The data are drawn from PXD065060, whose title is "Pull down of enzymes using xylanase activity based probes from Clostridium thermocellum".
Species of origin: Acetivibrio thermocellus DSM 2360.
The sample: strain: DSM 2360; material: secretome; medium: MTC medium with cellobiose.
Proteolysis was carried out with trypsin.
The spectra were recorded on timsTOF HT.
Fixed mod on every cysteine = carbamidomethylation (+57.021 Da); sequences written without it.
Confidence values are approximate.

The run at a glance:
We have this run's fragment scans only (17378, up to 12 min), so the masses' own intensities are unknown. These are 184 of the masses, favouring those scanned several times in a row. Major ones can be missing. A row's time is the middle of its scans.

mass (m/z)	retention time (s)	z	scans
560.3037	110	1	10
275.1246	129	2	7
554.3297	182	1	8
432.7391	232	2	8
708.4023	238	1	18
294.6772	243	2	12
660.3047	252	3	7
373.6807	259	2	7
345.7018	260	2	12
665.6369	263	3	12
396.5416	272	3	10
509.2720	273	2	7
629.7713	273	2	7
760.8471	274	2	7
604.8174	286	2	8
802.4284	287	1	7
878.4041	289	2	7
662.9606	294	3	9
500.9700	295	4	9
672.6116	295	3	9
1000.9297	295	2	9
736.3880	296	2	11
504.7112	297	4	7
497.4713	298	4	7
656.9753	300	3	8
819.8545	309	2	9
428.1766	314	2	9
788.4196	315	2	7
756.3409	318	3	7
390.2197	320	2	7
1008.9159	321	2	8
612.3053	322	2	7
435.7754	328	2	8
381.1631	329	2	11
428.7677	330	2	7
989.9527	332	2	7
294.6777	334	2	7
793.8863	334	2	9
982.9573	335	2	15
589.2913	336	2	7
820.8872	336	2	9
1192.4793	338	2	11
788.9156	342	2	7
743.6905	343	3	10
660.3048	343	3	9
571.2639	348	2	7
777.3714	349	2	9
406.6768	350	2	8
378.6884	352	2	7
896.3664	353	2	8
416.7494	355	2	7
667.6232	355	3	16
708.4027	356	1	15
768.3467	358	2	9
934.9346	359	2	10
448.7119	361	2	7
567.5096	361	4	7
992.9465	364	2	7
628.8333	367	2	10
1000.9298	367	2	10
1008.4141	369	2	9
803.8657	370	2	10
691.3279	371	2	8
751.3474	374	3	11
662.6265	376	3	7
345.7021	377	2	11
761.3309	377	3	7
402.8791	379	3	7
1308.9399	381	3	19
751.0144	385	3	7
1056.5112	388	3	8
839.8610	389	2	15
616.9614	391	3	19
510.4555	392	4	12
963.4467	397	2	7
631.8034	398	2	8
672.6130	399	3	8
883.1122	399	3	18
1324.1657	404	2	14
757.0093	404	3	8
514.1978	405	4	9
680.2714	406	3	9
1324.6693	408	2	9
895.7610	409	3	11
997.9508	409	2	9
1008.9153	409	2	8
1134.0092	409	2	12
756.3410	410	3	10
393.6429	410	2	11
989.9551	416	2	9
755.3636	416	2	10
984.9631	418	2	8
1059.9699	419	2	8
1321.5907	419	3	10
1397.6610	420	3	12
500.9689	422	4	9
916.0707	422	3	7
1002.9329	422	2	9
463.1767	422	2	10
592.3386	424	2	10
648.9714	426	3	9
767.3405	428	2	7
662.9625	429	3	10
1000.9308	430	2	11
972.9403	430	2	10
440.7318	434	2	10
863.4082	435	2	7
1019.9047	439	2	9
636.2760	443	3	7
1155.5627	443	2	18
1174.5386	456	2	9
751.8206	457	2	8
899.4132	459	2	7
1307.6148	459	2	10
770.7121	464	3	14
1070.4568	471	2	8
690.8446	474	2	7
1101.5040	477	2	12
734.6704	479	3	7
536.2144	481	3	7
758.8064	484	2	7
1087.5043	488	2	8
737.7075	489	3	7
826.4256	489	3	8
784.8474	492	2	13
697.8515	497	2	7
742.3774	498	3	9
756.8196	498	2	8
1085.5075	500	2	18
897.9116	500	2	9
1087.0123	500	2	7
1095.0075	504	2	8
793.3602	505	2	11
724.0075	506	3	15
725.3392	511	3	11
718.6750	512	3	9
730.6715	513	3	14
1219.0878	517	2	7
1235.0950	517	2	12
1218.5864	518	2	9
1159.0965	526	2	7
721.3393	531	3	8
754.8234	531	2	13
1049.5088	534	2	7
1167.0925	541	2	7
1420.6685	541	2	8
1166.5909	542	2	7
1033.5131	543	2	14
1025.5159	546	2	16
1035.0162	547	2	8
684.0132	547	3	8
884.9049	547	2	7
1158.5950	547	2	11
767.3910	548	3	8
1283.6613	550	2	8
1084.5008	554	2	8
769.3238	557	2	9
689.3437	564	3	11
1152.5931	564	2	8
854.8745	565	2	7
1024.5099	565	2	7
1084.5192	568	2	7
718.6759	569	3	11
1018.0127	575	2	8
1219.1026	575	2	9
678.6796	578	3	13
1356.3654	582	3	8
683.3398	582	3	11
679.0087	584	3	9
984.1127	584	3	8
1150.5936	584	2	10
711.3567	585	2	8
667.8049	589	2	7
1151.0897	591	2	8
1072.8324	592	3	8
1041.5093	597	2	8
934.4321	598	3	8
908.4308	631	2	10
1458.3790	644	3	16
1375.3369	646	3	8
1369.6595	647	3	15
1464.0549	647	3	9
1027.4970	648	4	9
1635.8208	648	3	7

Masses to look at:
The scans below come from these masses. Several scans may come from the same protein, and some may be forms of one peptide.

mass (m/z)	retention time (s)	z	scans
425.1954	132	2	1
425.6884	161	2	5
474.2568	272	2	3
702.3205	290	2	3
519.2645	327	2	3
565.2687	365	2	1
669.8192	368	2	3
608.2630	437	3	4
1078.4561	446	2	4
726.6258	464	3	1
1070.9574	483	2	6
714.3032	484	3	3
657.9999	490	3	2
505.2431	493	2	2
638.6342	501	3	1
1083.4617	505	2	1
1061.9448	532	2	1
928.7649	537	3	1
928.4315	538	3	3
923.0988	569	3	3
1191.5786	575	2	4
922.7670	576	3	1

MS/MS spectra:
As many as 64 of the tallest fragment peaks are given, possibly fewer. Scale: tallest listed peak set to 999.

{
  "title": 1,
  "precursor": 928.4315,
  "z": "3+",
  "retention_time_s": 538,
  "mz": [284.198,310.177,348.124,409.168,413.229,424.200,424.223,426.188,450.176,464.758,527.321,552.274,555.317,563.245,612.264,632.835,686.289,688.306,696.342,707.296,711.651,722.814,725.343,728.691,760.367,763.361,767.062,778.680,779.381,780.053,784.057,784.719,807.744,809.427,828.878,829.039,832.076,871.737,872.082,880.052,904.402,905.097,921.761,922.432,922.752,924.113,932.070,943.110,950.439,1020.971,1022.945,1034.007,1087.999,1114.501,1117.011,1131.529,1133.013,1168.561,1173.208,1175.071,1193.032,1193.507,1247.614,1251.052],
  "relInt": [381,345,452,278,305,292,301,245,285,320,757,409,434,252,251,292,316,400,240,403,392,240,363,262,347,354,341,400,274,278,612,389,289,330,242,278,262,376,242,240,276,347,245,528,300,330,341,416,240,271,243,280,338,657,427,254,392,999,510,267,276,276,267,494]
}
Fragment assignments: 310.177 y2 | 424.223 y3 | 552.274 y4 | 809.427 y7 | 1020.971 y18^2+ | 1193.032 y22^2+ | 871.737 y24^3+ | 284.198 b3 | 555.317 b6 | 828.878 b16^2+ | 904.402 y16-H2O^2+ | 1022.945 b20-NH3^2+ | 527.321 a6 | 922.432 precursor-H2O^3+ | 922.752 precursor-NH3^3+
What it could be:
1. GLLDGVGMQSHIN[Deamidated]ADM[Oxidation]NGFSGIQNYK - 25%
2. GLLDGVGMQSHINADM[Oxidation]N[Deamidated]GFSGIQNYK - 25%
3. GLLDGVGMQ[Deamidated]SHINADM[Oxidation]NGFSGIQNYK - 10%
4. GLLDGVGM[Oxidation]QSHIN[Deamidated]ADMNGFSGIQNYK - 10%
Localization is not certain.

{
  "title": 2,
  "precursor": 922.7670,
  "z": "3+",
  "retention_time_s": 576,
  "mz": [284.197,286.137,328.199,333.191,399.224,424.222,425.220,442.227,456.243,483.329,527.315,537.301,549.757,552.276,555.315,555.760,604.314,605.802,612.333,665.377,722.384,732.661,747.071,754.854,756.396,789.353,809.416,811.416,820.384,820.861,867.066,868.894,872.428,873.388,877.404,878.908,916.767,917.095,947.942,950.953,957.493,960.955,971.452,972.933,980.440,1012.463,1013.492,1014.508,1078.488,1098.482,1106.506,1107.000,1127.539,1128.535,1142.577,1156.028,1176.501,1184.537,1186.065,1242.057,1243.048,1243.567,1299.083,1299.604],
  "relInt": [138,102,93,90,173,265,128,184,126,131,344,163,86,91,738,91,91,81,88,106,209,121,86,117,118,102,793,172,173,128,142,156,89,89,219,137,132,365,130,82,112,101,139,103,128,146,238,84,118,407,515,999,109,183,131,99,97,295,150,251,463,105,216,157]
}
Fragment assignments: 424.222 y3 | 552.276 y4 | 333.191 y5^2+ | 722.384 y6 | 809.416 y7 | 1013.492 y9 | 1127.539 y10 | 1012.463 y18^2+ | 1106.506 y20^2+ | 1156.028 y21^2+ | 1184.537 y22^2+ | 1242.057 y23^2+ | 284.197 b3 | 399.224 b4 | 456.243 b5 | 555.315 b6 | 612.333 b7 | 754.854 b15^2+ | 820.384 b16^2+ | 877.404 b17^2+ | 555.760 y10-NH3^2+ | 537.301 b6-H2O | 1078.488 b11-NH3 | 868.894 b17-NH3^2+ | 916.767 precursor-H2O^3+ | 917.095 precursor-NH3^3+ | 286.137 internal LDG | 1107.000 y20^2+ isotope
What it could be:
1. GLLDGVGMQSHINADMNGFSGIQNYK - 99%

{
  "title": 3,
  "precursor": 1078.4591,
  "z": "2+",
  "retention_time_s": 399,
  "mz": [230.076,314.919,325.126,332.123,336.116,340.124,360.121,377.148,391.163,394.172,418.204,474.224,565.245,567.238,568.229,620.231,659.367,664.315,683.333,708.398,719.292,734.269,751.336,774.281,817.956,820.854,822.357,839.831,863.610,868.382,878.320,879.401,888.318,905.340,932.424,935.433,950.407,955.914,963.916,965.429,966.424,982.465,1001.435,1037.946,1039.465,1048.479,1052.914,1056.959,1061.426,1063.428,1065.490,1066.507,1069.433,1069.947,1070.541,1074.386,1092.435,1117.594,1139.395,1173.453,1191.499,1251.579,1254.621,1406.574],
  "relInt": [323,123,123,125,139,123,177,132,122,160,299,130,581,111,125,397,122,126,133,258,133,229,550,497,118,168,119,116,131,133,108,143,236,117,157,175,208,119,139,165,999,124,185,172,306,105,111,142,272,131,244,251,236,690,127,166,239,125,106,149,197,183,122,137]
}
Fragment assignments: 418.204 y3 | 565.245 y4 | 664.315 y5 | 751.336 y6 | 879.401 y7 | 966.424 y8 | 1065.490 y9 | 1251.579 y10 | 963.916 y16^2+ | 230.076 b2 | 377.148 b3 | 620.231 b5 | 734.269 b6 | 905.340 b8 | 1048.479 y9-NH3 | 360.121 b3-NH3 | 774.281 b7-NH3 | 888.318 b8-NH3 | 1074.386 b9-NH3 | 1173.453 b10-NH3 | 1069.433 precursor-H2O^2+ | 1069.947 precursor-NH3^2+ | 391.163 internal FQD
What it could be:
1. DNFQDNGNWVSQSVM[Oxidation]DQR - 99%

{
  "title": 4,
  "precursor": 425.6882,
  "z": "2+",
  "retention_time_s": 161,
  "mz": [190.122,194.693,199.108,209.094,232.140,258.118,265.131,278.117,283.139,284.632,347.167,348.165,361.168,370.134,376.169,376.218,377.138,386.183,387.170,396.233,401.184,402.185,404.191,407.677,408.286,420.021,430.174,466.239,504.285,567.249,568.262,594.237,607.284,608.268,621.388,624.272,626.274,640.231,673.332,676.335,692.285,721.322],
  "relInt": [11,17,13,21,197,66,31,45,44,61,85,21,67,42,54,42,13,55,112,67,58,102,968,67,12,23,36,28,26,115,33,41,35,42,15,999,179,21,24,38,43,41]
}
Fragment assignments: 232.140 y2 | 347.167 y3 | 404.191 y4 | 567.249 y5 | 624.272 y6 | 721.322 y7 | 361.168 y7^2+ | 209.094 b2-H2O | 199.108 a2
What it could be:
1. EPGYGN[Deamidated]GR - 99%

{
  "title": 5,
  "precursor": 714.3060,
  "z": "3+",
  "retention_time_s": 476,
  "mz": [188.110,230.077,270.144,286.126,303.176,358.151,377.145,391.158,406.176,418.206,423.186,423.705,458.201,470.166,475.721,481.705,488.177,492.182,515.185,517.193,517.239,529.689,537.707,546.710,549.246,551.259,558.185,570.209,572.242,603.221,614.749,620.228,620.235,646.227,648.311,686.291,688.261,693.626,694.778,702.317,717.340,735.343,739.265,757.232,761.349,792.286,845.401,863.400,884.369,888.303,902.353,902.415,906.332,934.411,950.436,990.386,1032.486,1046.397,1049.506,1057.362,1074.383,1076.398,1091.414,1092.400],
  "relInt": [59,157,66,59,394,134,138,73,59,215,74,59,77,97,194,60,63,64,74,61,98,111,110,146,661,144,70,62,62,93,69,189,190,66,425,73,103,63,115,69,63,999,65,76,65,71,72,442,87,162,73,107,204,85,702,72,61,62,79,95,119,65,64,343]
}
Compared with scan 3, the neutral mass is about 15.01 Da lighter. Recurring here: that scan's b2, b3, b5 and y3.
Fragment assignments: 303.176 y2 | 418.206 y3 | 549.246 y4 | 648.311 y5 | 735.343 y6 | 863.400 y7 | 950.436 y8 | 475.721 y8^2+ | 1049.506 y9 | 761.349 y13^2+ | 230.077 b2 | 377.145 b3 | 620.228 b5 | 792.286 b7 | 906.332 b8 | 1092.400 b9 | 717.340 y6-H2O | 845.401 y7-H2O | 1032.486 y9-NH3 | 488.177 b4-NH3 | 888.303 b8-H2O | 1074.383 b9-H2O | 358.151 internal GNW | 391.158 internal FQD
What it could be:
1. DNFQDN[Deamidated]GNWVSQSVMDQR - 80%
2. DNFQDNGN[Deamidated]WVSQSVMDQR - 15%
Localization is not certain.

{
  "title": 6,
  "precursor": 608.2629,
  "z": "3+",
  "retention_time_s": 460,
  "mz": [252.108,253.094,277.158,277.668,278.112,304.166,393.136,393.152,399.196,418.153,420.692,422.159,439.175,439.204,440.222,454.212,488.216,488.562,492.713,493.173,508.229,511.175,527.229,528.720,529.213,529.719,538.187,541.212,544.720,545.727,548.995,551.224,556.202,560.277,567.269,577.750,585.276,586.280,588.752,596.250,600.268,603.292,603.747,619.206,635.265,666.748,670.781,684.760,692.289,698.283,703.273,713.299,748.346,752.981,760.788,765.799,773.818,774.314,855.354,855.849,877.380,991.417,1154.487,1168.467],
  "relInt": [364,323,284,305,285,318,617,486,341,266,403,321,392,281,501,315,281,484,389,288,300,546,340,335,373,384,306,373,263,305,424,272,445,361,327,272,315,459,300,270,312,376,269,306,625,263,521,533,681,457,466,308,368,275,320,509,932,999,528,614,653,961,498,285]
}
Fragment assignments: 399.196 y3 | 585.276 y4 | 748.346 y5 | 877.380 y6 | 439.204 y6^2+ | 991.417 y7 | 1154.487 y8 | 577.750 y8^2+ | 635.265 y9^2+ | 692.289 y10^2+ | 773.818 y11^2+ | 855.354 y12^2+ | 277.158 b2 | 440.222 b3 | 567.269 y4-H2O | 439.175 internal WDH | 556.202 internal YYND | 774.314 y11^2+ isotope | 855.849 y12^2+ isotope
What it could be:
1. LYYNDYNEYWDHK - 99%

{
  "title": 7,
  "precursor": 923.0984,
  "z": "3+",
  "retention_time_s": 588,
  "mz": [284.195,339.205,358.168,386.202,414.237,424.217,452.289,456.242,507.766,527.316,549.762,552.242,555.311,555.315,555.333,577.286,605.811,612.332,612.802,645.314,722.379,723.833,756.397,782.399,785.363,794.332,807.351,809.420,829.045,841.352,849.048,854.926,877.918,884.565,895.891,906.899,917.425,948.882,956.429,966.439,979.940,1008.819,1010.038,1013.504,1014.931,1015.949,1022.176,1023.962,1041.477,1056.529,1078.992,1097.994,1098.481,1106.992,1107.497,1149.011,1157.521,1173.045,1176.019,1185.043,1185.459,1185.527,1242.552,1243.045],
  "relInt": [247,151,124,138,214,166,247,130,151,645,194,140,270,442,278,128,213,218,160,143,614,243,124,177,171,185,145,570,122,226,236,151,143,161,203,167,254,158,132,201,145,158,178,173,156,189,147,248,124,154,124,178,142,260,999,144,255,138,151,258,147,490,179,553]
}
Against scan 2, this peptide measures about 0.99 Da heavier. Recurring here: scan 2's b3, b5, b6, b7, y3, y6, y7 and y9. Shifted by that mass, divided by the ion's charge: scan 2's y20^2+ to 1106.992, y22^2+ to 1185.043, y23^2+ to 1242.552.
Fragment assignments: 424.217 y3 | 722.379 y6 | 809.420 y7 | 1013.504 y9 | 1106.992 y20^2+ | 1185.043 y22^2+ | 1242.552 y23^2+ | 284.195 b3 | 456.242 b5 | 555.315 b6 | 612.332 b7 | 979.940 b19^2+ | 1097.994 y20-H2O^2+ | 1098.481 y20-NH3^2+ | 1176.019 y22-H2O^2+ | 1014.931 b20-NH3^2+ | 527.316 a6 | 917.425 precursor-NH3^3+ | 386.202 internal SGIQ
What it could be:
1. GLLDGVGMQSHINADMN[Deamidated]GFSGIQNYK - 65%
2. GLLDGVGMQSHIN[Deamidated]ADMNGFSGIQNYK - 15%
Localization is not certain.

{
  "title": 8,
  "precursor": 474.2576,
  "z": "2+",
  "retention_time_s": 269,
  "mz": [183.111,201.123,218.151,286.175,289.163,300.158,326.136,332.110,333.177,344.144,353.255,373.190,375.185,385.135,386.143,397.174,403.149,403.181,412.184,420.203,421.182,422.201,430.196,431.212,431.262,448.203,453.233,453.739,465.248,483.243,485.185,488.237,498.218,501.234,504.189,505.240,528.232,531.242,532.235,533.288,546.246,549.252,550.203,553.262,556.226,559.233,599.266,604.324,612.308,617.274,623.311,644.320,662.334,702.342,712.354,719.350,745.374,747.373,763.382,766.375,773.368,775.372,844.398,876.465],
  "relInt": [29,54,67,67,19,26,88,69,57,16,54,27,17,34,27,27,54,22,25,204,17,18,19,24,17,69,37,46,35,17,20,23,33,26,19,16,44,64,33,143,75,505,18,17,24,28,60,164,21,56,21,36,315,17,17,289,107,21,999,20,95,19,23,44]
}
Fragment assignments: 218.151 y2 | 333.177 y3 | 448.203 y4 | 549.252 y5 | 662.334 y6 | 763.382 y7 | 876.465 y8 | 286.175 b3 | 201.123 y2-NH3 | 430.196 y4-H2O | 531.242 y5-H2O | 644.320 y6-H2O | 745.374 y7-H2O | 373.190 y7-H2O^2+ | 712.354 b7-H2O | 465.248 precursor-H2O^2+ | 332.110 internal TDD | 431.212 internal TLTD
What it could be:
1. AITLTDDAK - 99%

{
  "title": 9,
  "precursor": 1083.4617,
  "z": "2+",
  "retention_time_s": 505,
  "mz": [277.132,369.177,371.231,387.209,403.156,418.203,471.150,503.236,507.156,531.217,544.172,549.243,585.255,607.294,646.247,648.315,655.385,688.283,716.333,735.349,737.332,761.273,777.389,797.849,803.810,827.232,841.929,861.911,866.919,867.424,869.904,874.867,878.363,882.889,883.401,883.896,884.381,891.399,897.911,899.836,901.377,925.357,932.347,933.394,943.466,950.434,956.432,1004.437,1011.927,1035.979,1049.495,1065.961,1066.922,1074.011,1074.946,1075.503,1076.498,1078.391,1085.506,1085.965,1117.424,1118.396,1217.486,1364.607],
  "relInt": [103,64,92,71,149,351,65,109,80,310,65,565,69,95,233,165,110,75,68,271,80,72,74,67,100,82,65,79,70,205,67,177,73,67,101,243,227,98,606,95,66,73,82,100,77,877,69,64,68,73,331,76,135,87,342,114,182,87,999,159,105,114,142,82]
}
Fragment assignments: 418.203 y3 | 549.243 y4 | 648.315 y5 | 735.349 y6 | 950.434 y8 | 1049.495 y9 | 403.156 b3 | 531.217 b4 | 646.247 b5 | 1117.424 b9 | 933.394 y8-NH3 | 1004.437 y17-NH3^2+ | 1074.946 precursor-NH3^2+
What it could be:
1. [Delta:H(2)C(2)]-DNFQDNGNWVSQSVMDQR - 90%

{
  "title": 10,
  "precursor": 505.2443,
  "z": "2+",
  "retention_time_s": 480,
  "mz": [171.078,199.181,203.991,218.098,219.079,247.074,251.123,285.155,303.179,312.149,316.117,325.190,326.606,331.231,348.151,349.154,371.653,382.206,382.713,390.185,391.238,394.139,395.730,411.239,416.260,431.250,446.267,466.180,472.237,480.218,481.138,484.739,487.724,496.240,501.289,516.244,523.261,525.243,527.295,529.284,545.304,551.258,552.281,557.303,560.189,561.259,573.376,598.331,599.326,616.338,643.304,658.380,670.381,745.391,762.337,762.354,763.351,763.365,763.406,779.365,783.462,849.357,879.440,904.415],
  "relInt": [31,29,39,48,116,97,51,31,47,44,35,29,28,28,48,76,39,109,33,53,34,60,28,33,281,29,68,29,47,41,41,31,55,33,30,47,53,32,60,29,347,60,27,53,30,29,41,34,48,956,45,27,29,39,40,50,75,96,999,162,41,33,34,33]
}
Fragment assignments: 303.179 y2 | 416.260 y3 | 545.304 y4 | 616.338 y5 | 763.406 y6 | 382.206 y6^2+ | 247.074 b2 | 394.139 b3 | 527.295 y4-H2O | 598.331 y5-H2O | 745.391 y6-H2O | 219.079 a2 | 496.240 precursor-H2O^2+ | 348.151 internal FAE
What it could be:
1. N[Deamidated]MFAEIQR - 99%

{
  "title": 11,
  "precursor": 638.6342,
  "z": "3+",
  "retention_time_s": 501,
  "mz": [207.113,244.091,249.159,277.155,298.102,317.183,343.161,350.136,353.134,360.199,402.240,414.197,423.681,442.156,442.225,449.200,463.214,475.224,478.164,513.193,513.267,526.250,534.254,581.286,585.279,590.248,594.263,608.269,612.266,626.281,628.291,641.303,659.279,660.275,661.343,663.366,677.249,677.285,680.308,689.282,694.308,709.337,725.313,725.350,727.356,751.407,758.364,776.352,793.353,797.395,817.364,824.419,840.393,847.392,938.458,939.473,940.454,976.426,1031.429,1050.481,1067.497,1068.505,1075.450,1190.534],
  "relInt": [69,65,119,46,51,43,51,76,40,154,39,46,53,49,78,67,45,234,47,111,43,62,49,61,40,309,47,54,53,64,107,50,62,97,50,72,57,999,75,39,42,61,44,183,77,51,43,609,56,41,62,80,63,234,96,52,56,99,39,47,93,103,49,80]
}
Fragment assignments: 360.199 y3 | 475.224 y4 | 590.248 y5 | 677.285 y6 | 776.352 y7 | 847.392 y8 | 976.426 y9 | 277.155 b2 | 626.281 b5 | 725.350 b6 | 824.419 b7 | 938.458 b8 | 1067.497 b9 | 659.279 y6-H2O | 608.269 b5-H2O | 1050.481 b9-NH3 | 249.159 a2 | 244.091 internal NE | 343.161 internal VNE | 350.136 internal AYD | 414.197 internal VNEA | 442.225 internal VVNE | 449.200 internal AYDV | 513.193 internal YAYD | 1068.505 b9 isotope
What it could be:
1. LYAYDVVNEAVSDDANR - 99%

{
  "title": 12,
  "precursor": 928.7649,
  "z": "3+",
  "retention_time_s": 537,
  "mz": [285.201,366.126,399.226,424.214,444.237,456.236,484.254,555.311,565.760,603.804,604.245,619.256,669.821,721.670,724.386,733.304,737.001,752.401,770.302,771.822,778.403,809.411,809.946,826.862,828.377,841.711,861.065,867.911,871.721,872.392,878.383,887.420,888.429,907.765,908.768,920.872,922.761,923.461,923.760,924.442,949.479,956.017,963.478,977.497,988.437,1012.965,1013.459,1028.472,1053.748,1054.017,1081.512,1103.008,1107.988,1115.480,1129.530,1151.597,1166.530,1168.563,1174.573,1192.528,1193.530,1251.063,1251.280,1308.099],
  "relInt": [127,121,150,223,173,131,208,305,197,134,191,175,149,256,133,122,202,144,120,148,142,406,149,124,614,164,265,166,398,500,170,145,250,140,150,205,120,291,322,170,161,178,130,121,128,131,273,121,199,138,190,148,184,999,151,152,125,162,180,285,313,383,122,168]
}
Fragment assignments: no ion series assigned
What it could be: not identified

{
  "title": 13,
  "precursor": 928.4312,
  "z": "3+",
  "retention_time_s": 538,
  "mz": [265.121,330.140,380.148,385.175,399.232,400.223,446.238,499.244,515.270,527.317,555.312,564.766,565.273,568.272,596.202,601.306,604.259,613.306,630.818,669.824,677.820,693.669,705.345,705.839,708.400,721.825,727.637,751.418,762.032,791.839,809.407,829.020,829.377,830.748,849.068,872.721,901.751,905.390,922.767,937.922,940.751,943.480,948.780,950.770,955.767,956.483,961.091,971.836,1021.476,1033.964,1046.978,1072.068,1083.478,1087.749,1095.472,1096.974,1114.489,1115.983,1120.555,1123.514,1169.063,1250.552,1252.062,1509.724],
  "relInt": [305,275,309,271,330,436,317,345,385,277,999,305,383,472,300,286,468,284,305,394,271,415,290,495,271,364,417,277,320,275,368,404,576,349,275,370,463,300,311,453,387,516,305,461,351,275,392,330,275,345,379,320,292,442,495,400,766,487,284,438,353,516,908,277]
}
Fragment assignments: 809.407 y7 | 956.483 y8 | 564.766 y10^2+ | 1250.552 y23^2+ | 555.312 b6 | 669.824 b13^2+ | 705.345 b14^2+ | 905.390 b18-H2O^2+ | 527.317 a6 | 565.273 y10^2+ isotope
What it could be:
1. GLLDGVGM[Oxidation]QSHINADMN[Deamidated]GFSGIQNYK - 50%
2. GLLDGVGM[Oxidation]QSHINADMNGFSGIQNYK via the M+1 peak - 10%
Deamidation and a 13C precursor both add about 1 Da.

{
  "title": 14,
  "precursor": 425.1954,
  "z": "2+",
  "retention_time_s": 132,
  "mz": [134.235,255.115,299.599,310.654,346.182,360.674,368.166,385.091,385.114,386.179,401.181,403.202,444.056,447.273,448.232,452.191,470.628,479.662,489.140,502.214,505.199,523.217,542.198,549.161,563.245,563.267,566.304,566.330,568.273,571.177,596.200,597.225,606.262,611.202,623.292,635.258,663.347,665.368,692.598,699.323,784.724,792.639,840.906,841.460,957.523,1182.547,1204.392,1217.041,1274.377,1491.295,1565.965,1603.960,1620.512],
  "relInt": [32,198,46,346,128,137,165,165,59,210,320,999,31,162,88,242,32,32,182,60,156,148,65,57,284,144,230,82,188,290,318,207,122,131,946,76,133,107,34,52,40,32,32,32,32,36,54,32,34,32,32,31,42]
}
Compared with scan 4, this peptide measures about 0.99 Da lighter. Moved by the same mass, divided by the ion's charge: scan 4's y3 to 346.182, y4 to 403.202, y6 to 623.292, y7^2+ to 360.674.
Fragment assignments: 346.182 y3 | 403.202 y4 | 623.292 y6 | 360.674 y7^2+ | 386.179 y4-NH3 | 606.262 y6-NH3
What it could be:
1. EPGYGNGR - 95%

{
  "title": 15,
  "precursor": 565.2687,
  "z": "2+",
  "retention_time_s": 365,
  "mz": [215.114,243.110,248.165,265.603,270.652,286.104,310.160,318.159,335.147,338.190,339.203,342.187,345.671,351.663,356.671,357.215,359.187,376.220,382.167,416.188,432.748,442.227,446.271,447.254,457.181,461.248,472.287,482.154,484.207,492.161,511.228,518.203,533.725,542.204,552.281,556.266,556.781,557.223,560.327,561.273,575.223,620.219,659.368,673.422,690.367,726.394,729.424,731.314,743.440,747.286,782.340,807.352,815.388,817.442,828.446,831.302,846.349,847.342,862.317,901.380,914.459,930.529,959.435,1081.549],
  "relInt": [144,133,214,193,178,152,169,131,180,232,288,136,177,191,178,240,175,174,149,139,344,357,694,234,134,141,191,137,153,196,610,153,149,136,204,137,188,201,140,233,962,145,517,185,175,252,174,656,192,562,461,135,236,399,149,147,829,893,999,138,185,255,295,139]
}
Fragment assignments: 243.110 y2 | 518.203 y4 | 575.223 y5 | 731.314 y7 | 846.349 y8 | 959.435 y9 | 511.228 y5-CH4SO | 557.223 y5-H2O | 782.340 y8-CH4SO | 556.266 precursor-H2O^2+
What it could be:
1. GLLDGVGM[Oxidation]QSH - 98%

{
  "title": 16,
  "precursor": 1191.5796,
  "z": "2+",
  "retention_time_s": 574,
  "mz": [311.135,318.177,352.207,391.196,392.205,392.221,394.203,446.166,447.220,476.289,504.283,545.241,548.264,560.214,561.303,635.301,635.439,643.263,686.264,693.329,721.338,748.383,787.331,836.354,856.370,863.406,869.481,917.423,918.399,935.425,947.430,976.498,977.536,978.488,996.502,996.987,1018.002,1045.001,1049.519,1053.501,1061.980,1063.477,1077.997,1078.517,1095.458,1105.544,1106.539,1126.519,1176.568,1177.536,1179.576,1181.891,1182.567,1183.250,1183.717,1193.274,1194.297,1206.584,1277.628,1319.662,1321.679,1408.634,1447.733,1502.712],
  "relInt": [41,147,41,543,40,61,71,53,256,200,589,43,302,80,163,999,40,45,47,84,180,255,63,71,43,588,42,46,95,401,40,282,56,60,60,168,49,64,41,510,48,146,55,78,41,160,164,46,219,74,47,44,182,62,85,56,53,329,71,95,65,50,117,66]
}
Fragment assignments: 318.177 y3 | 447.220 y4 | 548.264 y5 | 635.301 y6 | 748.383 y7 | 863.406 y8 | 976.498 y9 | 1105.544 y10 | 1206.584 y11 | 1319.662 y12 | 1447.733 y13 | 996.502 y18^2+ | 1053.501 y19^2+ | 391.196 b3 | 504.283 b4 | 561.303 b5 | 721.338 b6 | 836.354 b7 | 935.425 b8 | 1063.477 b9 | 1176.568 b10 | 1277.628 b11 | 1045.001 y19-NH3^2+ | 917.423 b8-H2O | 918.399 b8-NH3 | 1502.712 b13-NH3 | 476.289 a4 | 1182.567 precursor-H2O^2+ | 1106.539 y10 isotope
What it could be:
1. YINIGCDVQITELDISTENGK - 99%

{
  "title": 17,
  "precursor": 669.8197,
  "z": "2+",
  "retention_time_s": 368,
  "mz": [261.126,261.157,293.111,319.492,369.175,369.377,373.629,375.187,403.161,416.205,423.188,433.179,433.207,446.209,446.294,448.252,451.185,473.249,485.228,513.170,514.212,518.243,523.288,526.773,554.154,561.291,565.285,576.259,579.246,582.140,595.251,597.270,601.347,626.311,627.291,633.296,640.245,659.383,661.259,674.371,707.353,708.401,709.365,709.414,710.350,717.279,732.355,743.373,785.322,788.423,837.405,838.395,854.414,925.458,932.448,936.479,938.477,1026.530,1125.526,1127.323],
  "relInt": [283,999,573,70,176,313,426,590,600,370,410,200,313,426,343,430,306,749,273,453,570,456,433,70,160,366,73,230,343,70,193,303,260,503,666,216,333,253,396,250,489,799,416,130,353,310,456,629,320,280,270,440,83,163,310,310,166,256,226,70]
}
Fragment assignments: 261.157 y2 | 433.207 y4 | 709.365 y6 | 837.405 y7 | 936.479 y8 | 626.311 y10^2+ | 403.161 b3 | 743.373 b6 | 579.246 y5-NH3
What it could be:
1. SPW[Dioxidation]VQIYGDNK - 85%

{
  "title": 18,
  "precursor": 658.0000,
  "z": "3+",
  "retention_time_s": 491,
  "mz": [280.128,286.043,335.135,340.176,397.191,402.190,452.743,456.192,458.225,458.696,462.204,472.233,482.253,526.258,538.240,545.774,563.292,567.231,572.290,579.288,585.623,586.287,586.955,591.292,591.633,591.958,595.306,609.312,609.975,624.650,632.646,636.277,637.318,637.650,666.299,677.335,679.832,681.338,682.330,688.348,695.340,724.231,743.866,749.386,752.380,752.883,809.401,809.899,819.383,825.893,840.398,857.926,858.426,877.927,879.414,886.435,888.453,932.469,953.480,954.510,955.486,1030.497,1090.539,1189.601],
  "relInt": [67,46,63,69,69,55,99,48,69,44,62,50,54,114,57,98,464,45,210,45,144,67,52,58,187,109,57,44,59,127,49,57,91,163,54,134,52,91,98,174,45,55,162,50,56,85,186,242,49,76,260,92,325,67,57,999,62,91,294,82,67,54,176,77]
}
Fragment assignments: 563.292 y4 | 677.335 y5 | 840.398 y6 | 953.480 y7 | 1090.539 y8 | 545.774 y8^2+ | 1189.601 y9 | 595.306 y9^2+ | 688.348 y10^2+ | 752.380 y11^2+ | 809.401 y12^2+ | 857.926 y13^2+ | 886.435 y14^2+ | 591.292 y14^3+ | 679.832 y10-NH3^2+ | 743.866 y11-NH3^2+ | 877.927 y14-NH3^2+ | 579.288 b6-H2O | 752.883 y11^2+ isotope | 809.899 y12^2+ isotope
What it could be:
1. TVGPNQWVHLYNPQYR - 99%

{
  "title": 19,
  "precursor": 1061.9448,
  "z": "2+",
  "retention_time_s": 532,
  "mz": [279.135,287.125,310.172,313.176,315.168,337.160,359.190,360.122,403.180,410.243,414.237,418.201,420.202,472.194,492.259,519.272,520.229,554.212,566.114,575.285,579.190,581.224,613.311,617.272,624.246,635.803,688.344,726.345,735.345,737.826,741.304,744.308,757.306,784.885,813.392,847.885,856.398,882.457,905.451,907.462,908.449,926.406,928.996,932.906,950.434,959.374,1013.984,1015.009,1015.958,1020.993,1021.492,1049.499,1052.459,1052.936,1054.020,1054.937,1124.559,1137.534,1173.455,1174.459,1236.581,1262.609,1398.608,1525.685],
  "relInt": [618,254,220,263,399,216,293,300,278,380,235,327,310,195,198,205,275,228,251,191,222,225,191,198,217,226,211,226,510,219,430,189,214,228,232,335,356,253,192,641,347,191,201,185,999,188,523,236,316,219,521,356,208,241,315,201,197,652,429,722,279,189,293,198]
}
Fragment assignments: 418.201 y3 | 735.345 y6 | 950.434 y8 | 1049.499 y9 | 360.122 b3 | 1173.455 b10 | 1052.936 precursor-H2O^2+
What it could be:
1. DN[Ammonia-loss]FQDNGNWVSQSVMDQR - 30%

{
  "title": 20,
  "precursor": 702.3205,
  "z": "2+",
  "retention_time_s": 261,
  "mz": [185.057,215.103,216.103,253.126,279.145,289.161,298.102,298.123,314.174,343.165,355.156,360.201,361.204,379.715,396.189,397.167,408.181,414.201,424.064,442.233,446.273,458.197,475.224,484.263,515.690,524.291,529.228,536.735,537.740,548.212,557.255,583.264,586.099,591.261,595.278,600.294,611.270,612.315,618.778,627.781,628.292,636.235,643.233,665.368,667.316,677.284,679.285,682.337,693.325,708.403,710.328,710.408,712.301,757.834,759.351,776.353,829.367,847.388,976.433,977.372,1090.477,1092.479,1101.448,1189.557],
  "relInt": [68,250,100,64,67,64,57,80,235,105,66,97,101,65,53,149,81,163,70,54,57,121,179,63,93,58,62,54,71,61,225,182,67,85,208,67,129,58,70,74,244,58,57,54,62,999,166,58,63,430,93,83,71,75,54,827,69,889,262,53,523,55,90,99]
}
Relative to scan 11, the neutral mass is about 510.25 Da lighter. The peaks in common include scan 11's y3, y4, y6, y7, y8 and y9. Moved by the same mass: that scan's b9 to 557.255 (b5 here).
Fragment assignments: 289.161 y2 | 360.201 y3 | 475.224 y4 | 677.284 y6 | 776.353 y7 | 847.388 y8 | 976.433 y9 | 1090.477 y10 | 1189.557 y11 | 595.278 y11^2+ | 215.103 b2 | 314.174 b3 | 557.255 b5 | 628.292 b6 | 458.197 y4-NH3 | 829.367 y8-H2O | 536.735 y10-H2O^2+ | 611.270 b6-NH3 | 710.328 b7-NH3 | 600.294 a6 | 693.325 precursor-H2O^2+ | 414.201 internal VNEA
What it could be:
1. DVVNEAVSDDANR - 99%

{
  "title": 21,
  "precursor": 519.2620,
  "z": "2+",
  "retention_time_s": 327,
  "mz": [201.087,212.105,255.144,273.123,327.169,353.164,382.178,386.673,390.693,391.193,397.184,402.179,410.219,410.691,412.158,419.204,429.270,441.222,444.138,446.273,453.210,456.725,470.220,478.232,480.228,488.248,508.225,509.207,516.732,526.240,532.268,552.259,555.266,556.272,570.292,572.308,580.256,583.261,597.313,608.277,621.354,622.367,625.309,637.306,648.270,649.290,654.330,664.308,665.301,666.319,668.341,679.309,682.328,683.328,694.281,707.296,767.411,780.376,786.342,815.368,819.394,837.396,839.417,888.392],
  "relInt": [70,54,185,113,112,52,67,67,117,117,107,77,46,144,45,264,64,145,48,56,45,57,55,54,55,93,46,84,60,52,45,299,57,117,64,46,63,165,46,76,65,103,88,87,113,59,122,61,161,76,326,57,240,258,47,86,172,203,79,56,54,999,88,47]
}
Fragment assignments: 255.144 y2 | 441.222 y3 | 683.328 y5 | 780.376 y6 | 390.693 y6^2+ | 837.396 y7 | 419.204 y7^2+ | 552.259 y4-NH3 | 382.178 y6-NH3^2+ | 410.691 y7-NH3^2+ | 397.184 internal GPNQ | 526.240 internal PNQW | 625.309 internal PNQWV | 391.193 y6^2+ isotope
What it could be:
1. TVGPNQWVH - 99%

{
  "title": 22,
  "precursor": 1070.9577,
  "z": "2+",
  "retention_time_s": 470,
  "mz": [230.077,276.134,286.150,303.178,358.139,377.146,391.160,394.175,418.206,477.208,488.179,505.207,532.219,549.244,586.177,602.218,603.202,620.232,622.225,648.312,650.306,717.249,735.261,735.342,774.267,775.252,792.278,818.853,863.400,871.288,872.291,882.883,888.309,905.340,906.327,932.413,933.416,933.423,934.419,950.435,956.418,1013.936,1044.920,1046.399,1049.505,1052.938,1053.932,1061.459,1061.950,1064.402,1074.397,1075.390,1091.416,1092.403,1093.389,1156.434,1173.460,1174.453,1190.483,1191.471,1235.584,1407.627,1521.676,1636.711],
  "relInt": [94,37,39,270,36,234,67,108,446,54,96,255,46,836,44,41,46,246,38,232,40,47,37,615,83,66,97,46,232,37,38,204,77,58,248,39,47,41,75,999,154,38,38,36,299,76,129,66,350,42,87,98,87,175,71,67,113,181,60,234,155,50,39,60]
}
Relative to scan 3, this peptide measures about 15.00 Da lighter. The peaks in common include scan 3's b2, b3, b5 and y3. Moved by the same mass, divided by the ion's charge: scan 3's y16^2+ to 956.418.
Fragment assignments: 303.178 y2 | 418.206 y3 | 549.244 y4 | 648.312 y5 | 735.342 y6 | 863.400 y7 | 950.435 y8 | 1049.505 y9 | 1235.584 y10 | 1521.676 y13 | 1636.711 y14 | 818.853 y14^2+ | 882.883 y15^2+ | 956.418 y16^2+ | 230.077 b2 | 377.146 b3 | 505.207 b4 | 620.232 b5 | 735.261 b6 | 792.278 b7 | 906.327 b8 | 1092.403 b9 | 1191.471 b10 | 286.150 y2-NH3 | 532.219 y4-NH3 | 932.413 y8-H2O | 933.416 y8-NH3 | 488.179 b4-NH3 | 602.218 b5-H2O | 603.202 b5-NH3 | 717.249 b6-H2O | 774.267 b7-H2O | 775.252 b7-NH3 | 888.309 b8-H2O | 1074.397 b9-H2O | 1075.390 b9-NH3 | 1173.460 b10-H2O | 1174.453 b10-NH3 | 477.208 a4 | 1064.402 a9 | 1061.950 precursor-H2O^2+ | 276.134 internal FQ | 391.160 internal FQD | 933.423 y8-H2O isotope
What it could be:
1. DNFQDN[Deamidated]GNWVSQSVMDQR - 80%

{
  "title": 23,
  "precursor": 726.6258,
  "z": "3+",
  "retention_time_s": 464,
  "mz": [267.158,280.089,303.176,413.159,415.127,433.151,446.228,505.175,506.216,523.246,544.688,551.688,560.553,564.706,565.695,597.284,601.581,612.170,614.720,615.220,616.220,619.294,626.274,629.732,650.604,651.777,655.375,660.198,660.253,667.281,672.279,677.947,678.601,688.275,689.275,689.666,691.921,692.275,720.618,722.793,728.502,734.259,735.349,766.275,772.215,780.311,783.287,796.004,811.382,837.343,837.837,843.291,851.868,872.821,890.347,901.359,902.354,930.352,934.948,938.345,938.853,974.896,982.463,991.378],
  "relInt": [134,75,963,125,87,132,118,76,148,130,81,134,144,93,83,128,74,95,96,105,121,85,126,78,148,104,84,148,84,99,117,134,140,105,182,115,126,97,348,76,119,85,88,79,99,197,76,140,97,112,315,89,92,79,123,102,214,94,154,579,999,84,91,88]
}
Fragment assignments: 303.176 y2 | 735.349 y6 | 837.343 y14^2+ | 901.359 y15^2+ | 974.896 y16^2+ | 688.275 y17^3+ | 772.215 b6 | 720.618 precursor-H2O^3+
What it could be:
1. DNFQDNGNWVSQSVMDQR, carrying a calcium ion in place of two protons (+37.947 Da) at an undetermined site - 40%

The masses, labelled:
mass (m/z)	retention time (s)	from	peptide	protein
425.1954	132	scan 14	EPGYGNGR	Beta-xylanase (A3DDW7)
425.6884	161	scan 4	EPGYGN[Deamidated]GR	Beta-xylanase (A3DDW7)
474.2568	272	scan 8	AITLTDDAK	Beta-xylanase (A3DDW7)
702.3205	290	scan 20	DVVNEAVSDDANR	Beta-xylanase (A3DDW7)
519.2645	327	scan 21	TVGPNQWVH	Beta-xylanase (A3DDW7)
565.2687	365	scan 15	GLLDGVGM[Oxidation]QSH	Beta-xylanase (A3DDW7)
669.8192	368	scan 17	SPW[Dioxidation]VQIYGDNK	Beta-xylanase (A3DDW7)
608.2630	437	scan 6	LYYNDYNEYWDHK	Beta-xylanase (A3DDW7)
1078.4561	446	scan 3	DNFQDNGNWVSQSVM[Oxidation]DQR	Beta-xylanase (A3DDW7)
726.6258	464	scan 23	DNFQDNGNWVSQSVMDQR with a calcium ion in place of two protons (+37.947 Da); the site is not settled (only a guess)	Beta-xylanase (A3DDW7), if the peptide is right
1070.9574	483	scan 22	DNFQDN[Deamidated]GNWVSQSVMDQR (uncertain)	Beta-xylanase (A3DDW7), if the peptide is right
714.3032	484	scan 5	DNFQDN[Deamidated]GNWVSQSVMDQR (site uncertain)	Beta-xylanase (A3DDW7)
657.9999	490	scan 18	TVGPNQWVHLYNPQYR	Beta-xylanase (A3DDW7)
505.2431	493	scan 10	N[Deamidated]MFAEIQR	Beta-xylanase (A3DDW7)
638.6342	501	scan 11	LYAYDVVNEAVSDDANR	Beta-xylanase (A3DDW7)
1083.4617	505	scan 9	[Delta:H(2)C(2)]-DNFQDNGNWVSQSVMDQR	Beta-xylanase (A3DDW7)
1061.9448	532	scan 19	DN[Ammonia-loss]FQDNGNWVSQSVMDQR (only a guess)	Beta-xylanase (A3DDW7), if the peptide is right
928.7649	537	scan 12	unknown	-
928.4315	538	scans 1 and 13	GLLDGVGM[Oxidation]QSHINADMN[Deamidated]GFSGIQNYK (only a guess)	Beta-xylanase (A3DDW7), if the peptide is right
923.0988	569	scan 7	GLLDGVGMQSHINADMN[Deamidated]GFSGIQNYK (site uncertain)	Beta-xylanase (A3DDW7)
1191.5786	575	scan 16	YINIGCDVQITELDISTENGK	Beta-xylanase (A3DDW7)
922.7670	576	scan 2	GLLDGVGMQSHINADMNGFSGIQNYK	Beta-xylanase (A3DDW7)

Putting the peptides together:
- Scans 2, 3, 4, 5, 6, 7, 8, 9, 10, 11, 14, 15, 16, 17, 18, 20 and 21: 13 peptides of Beta-xylanase (Cthe_0912, A3DDW7). These scans cover residues 291-308, 315-322, 329-345, 354-372, 391-403, 418-443, 449-469, 668-683 and 756-764 of its 1077 residues. Scans 1, 13, 19, 22 and 23 may belong here too.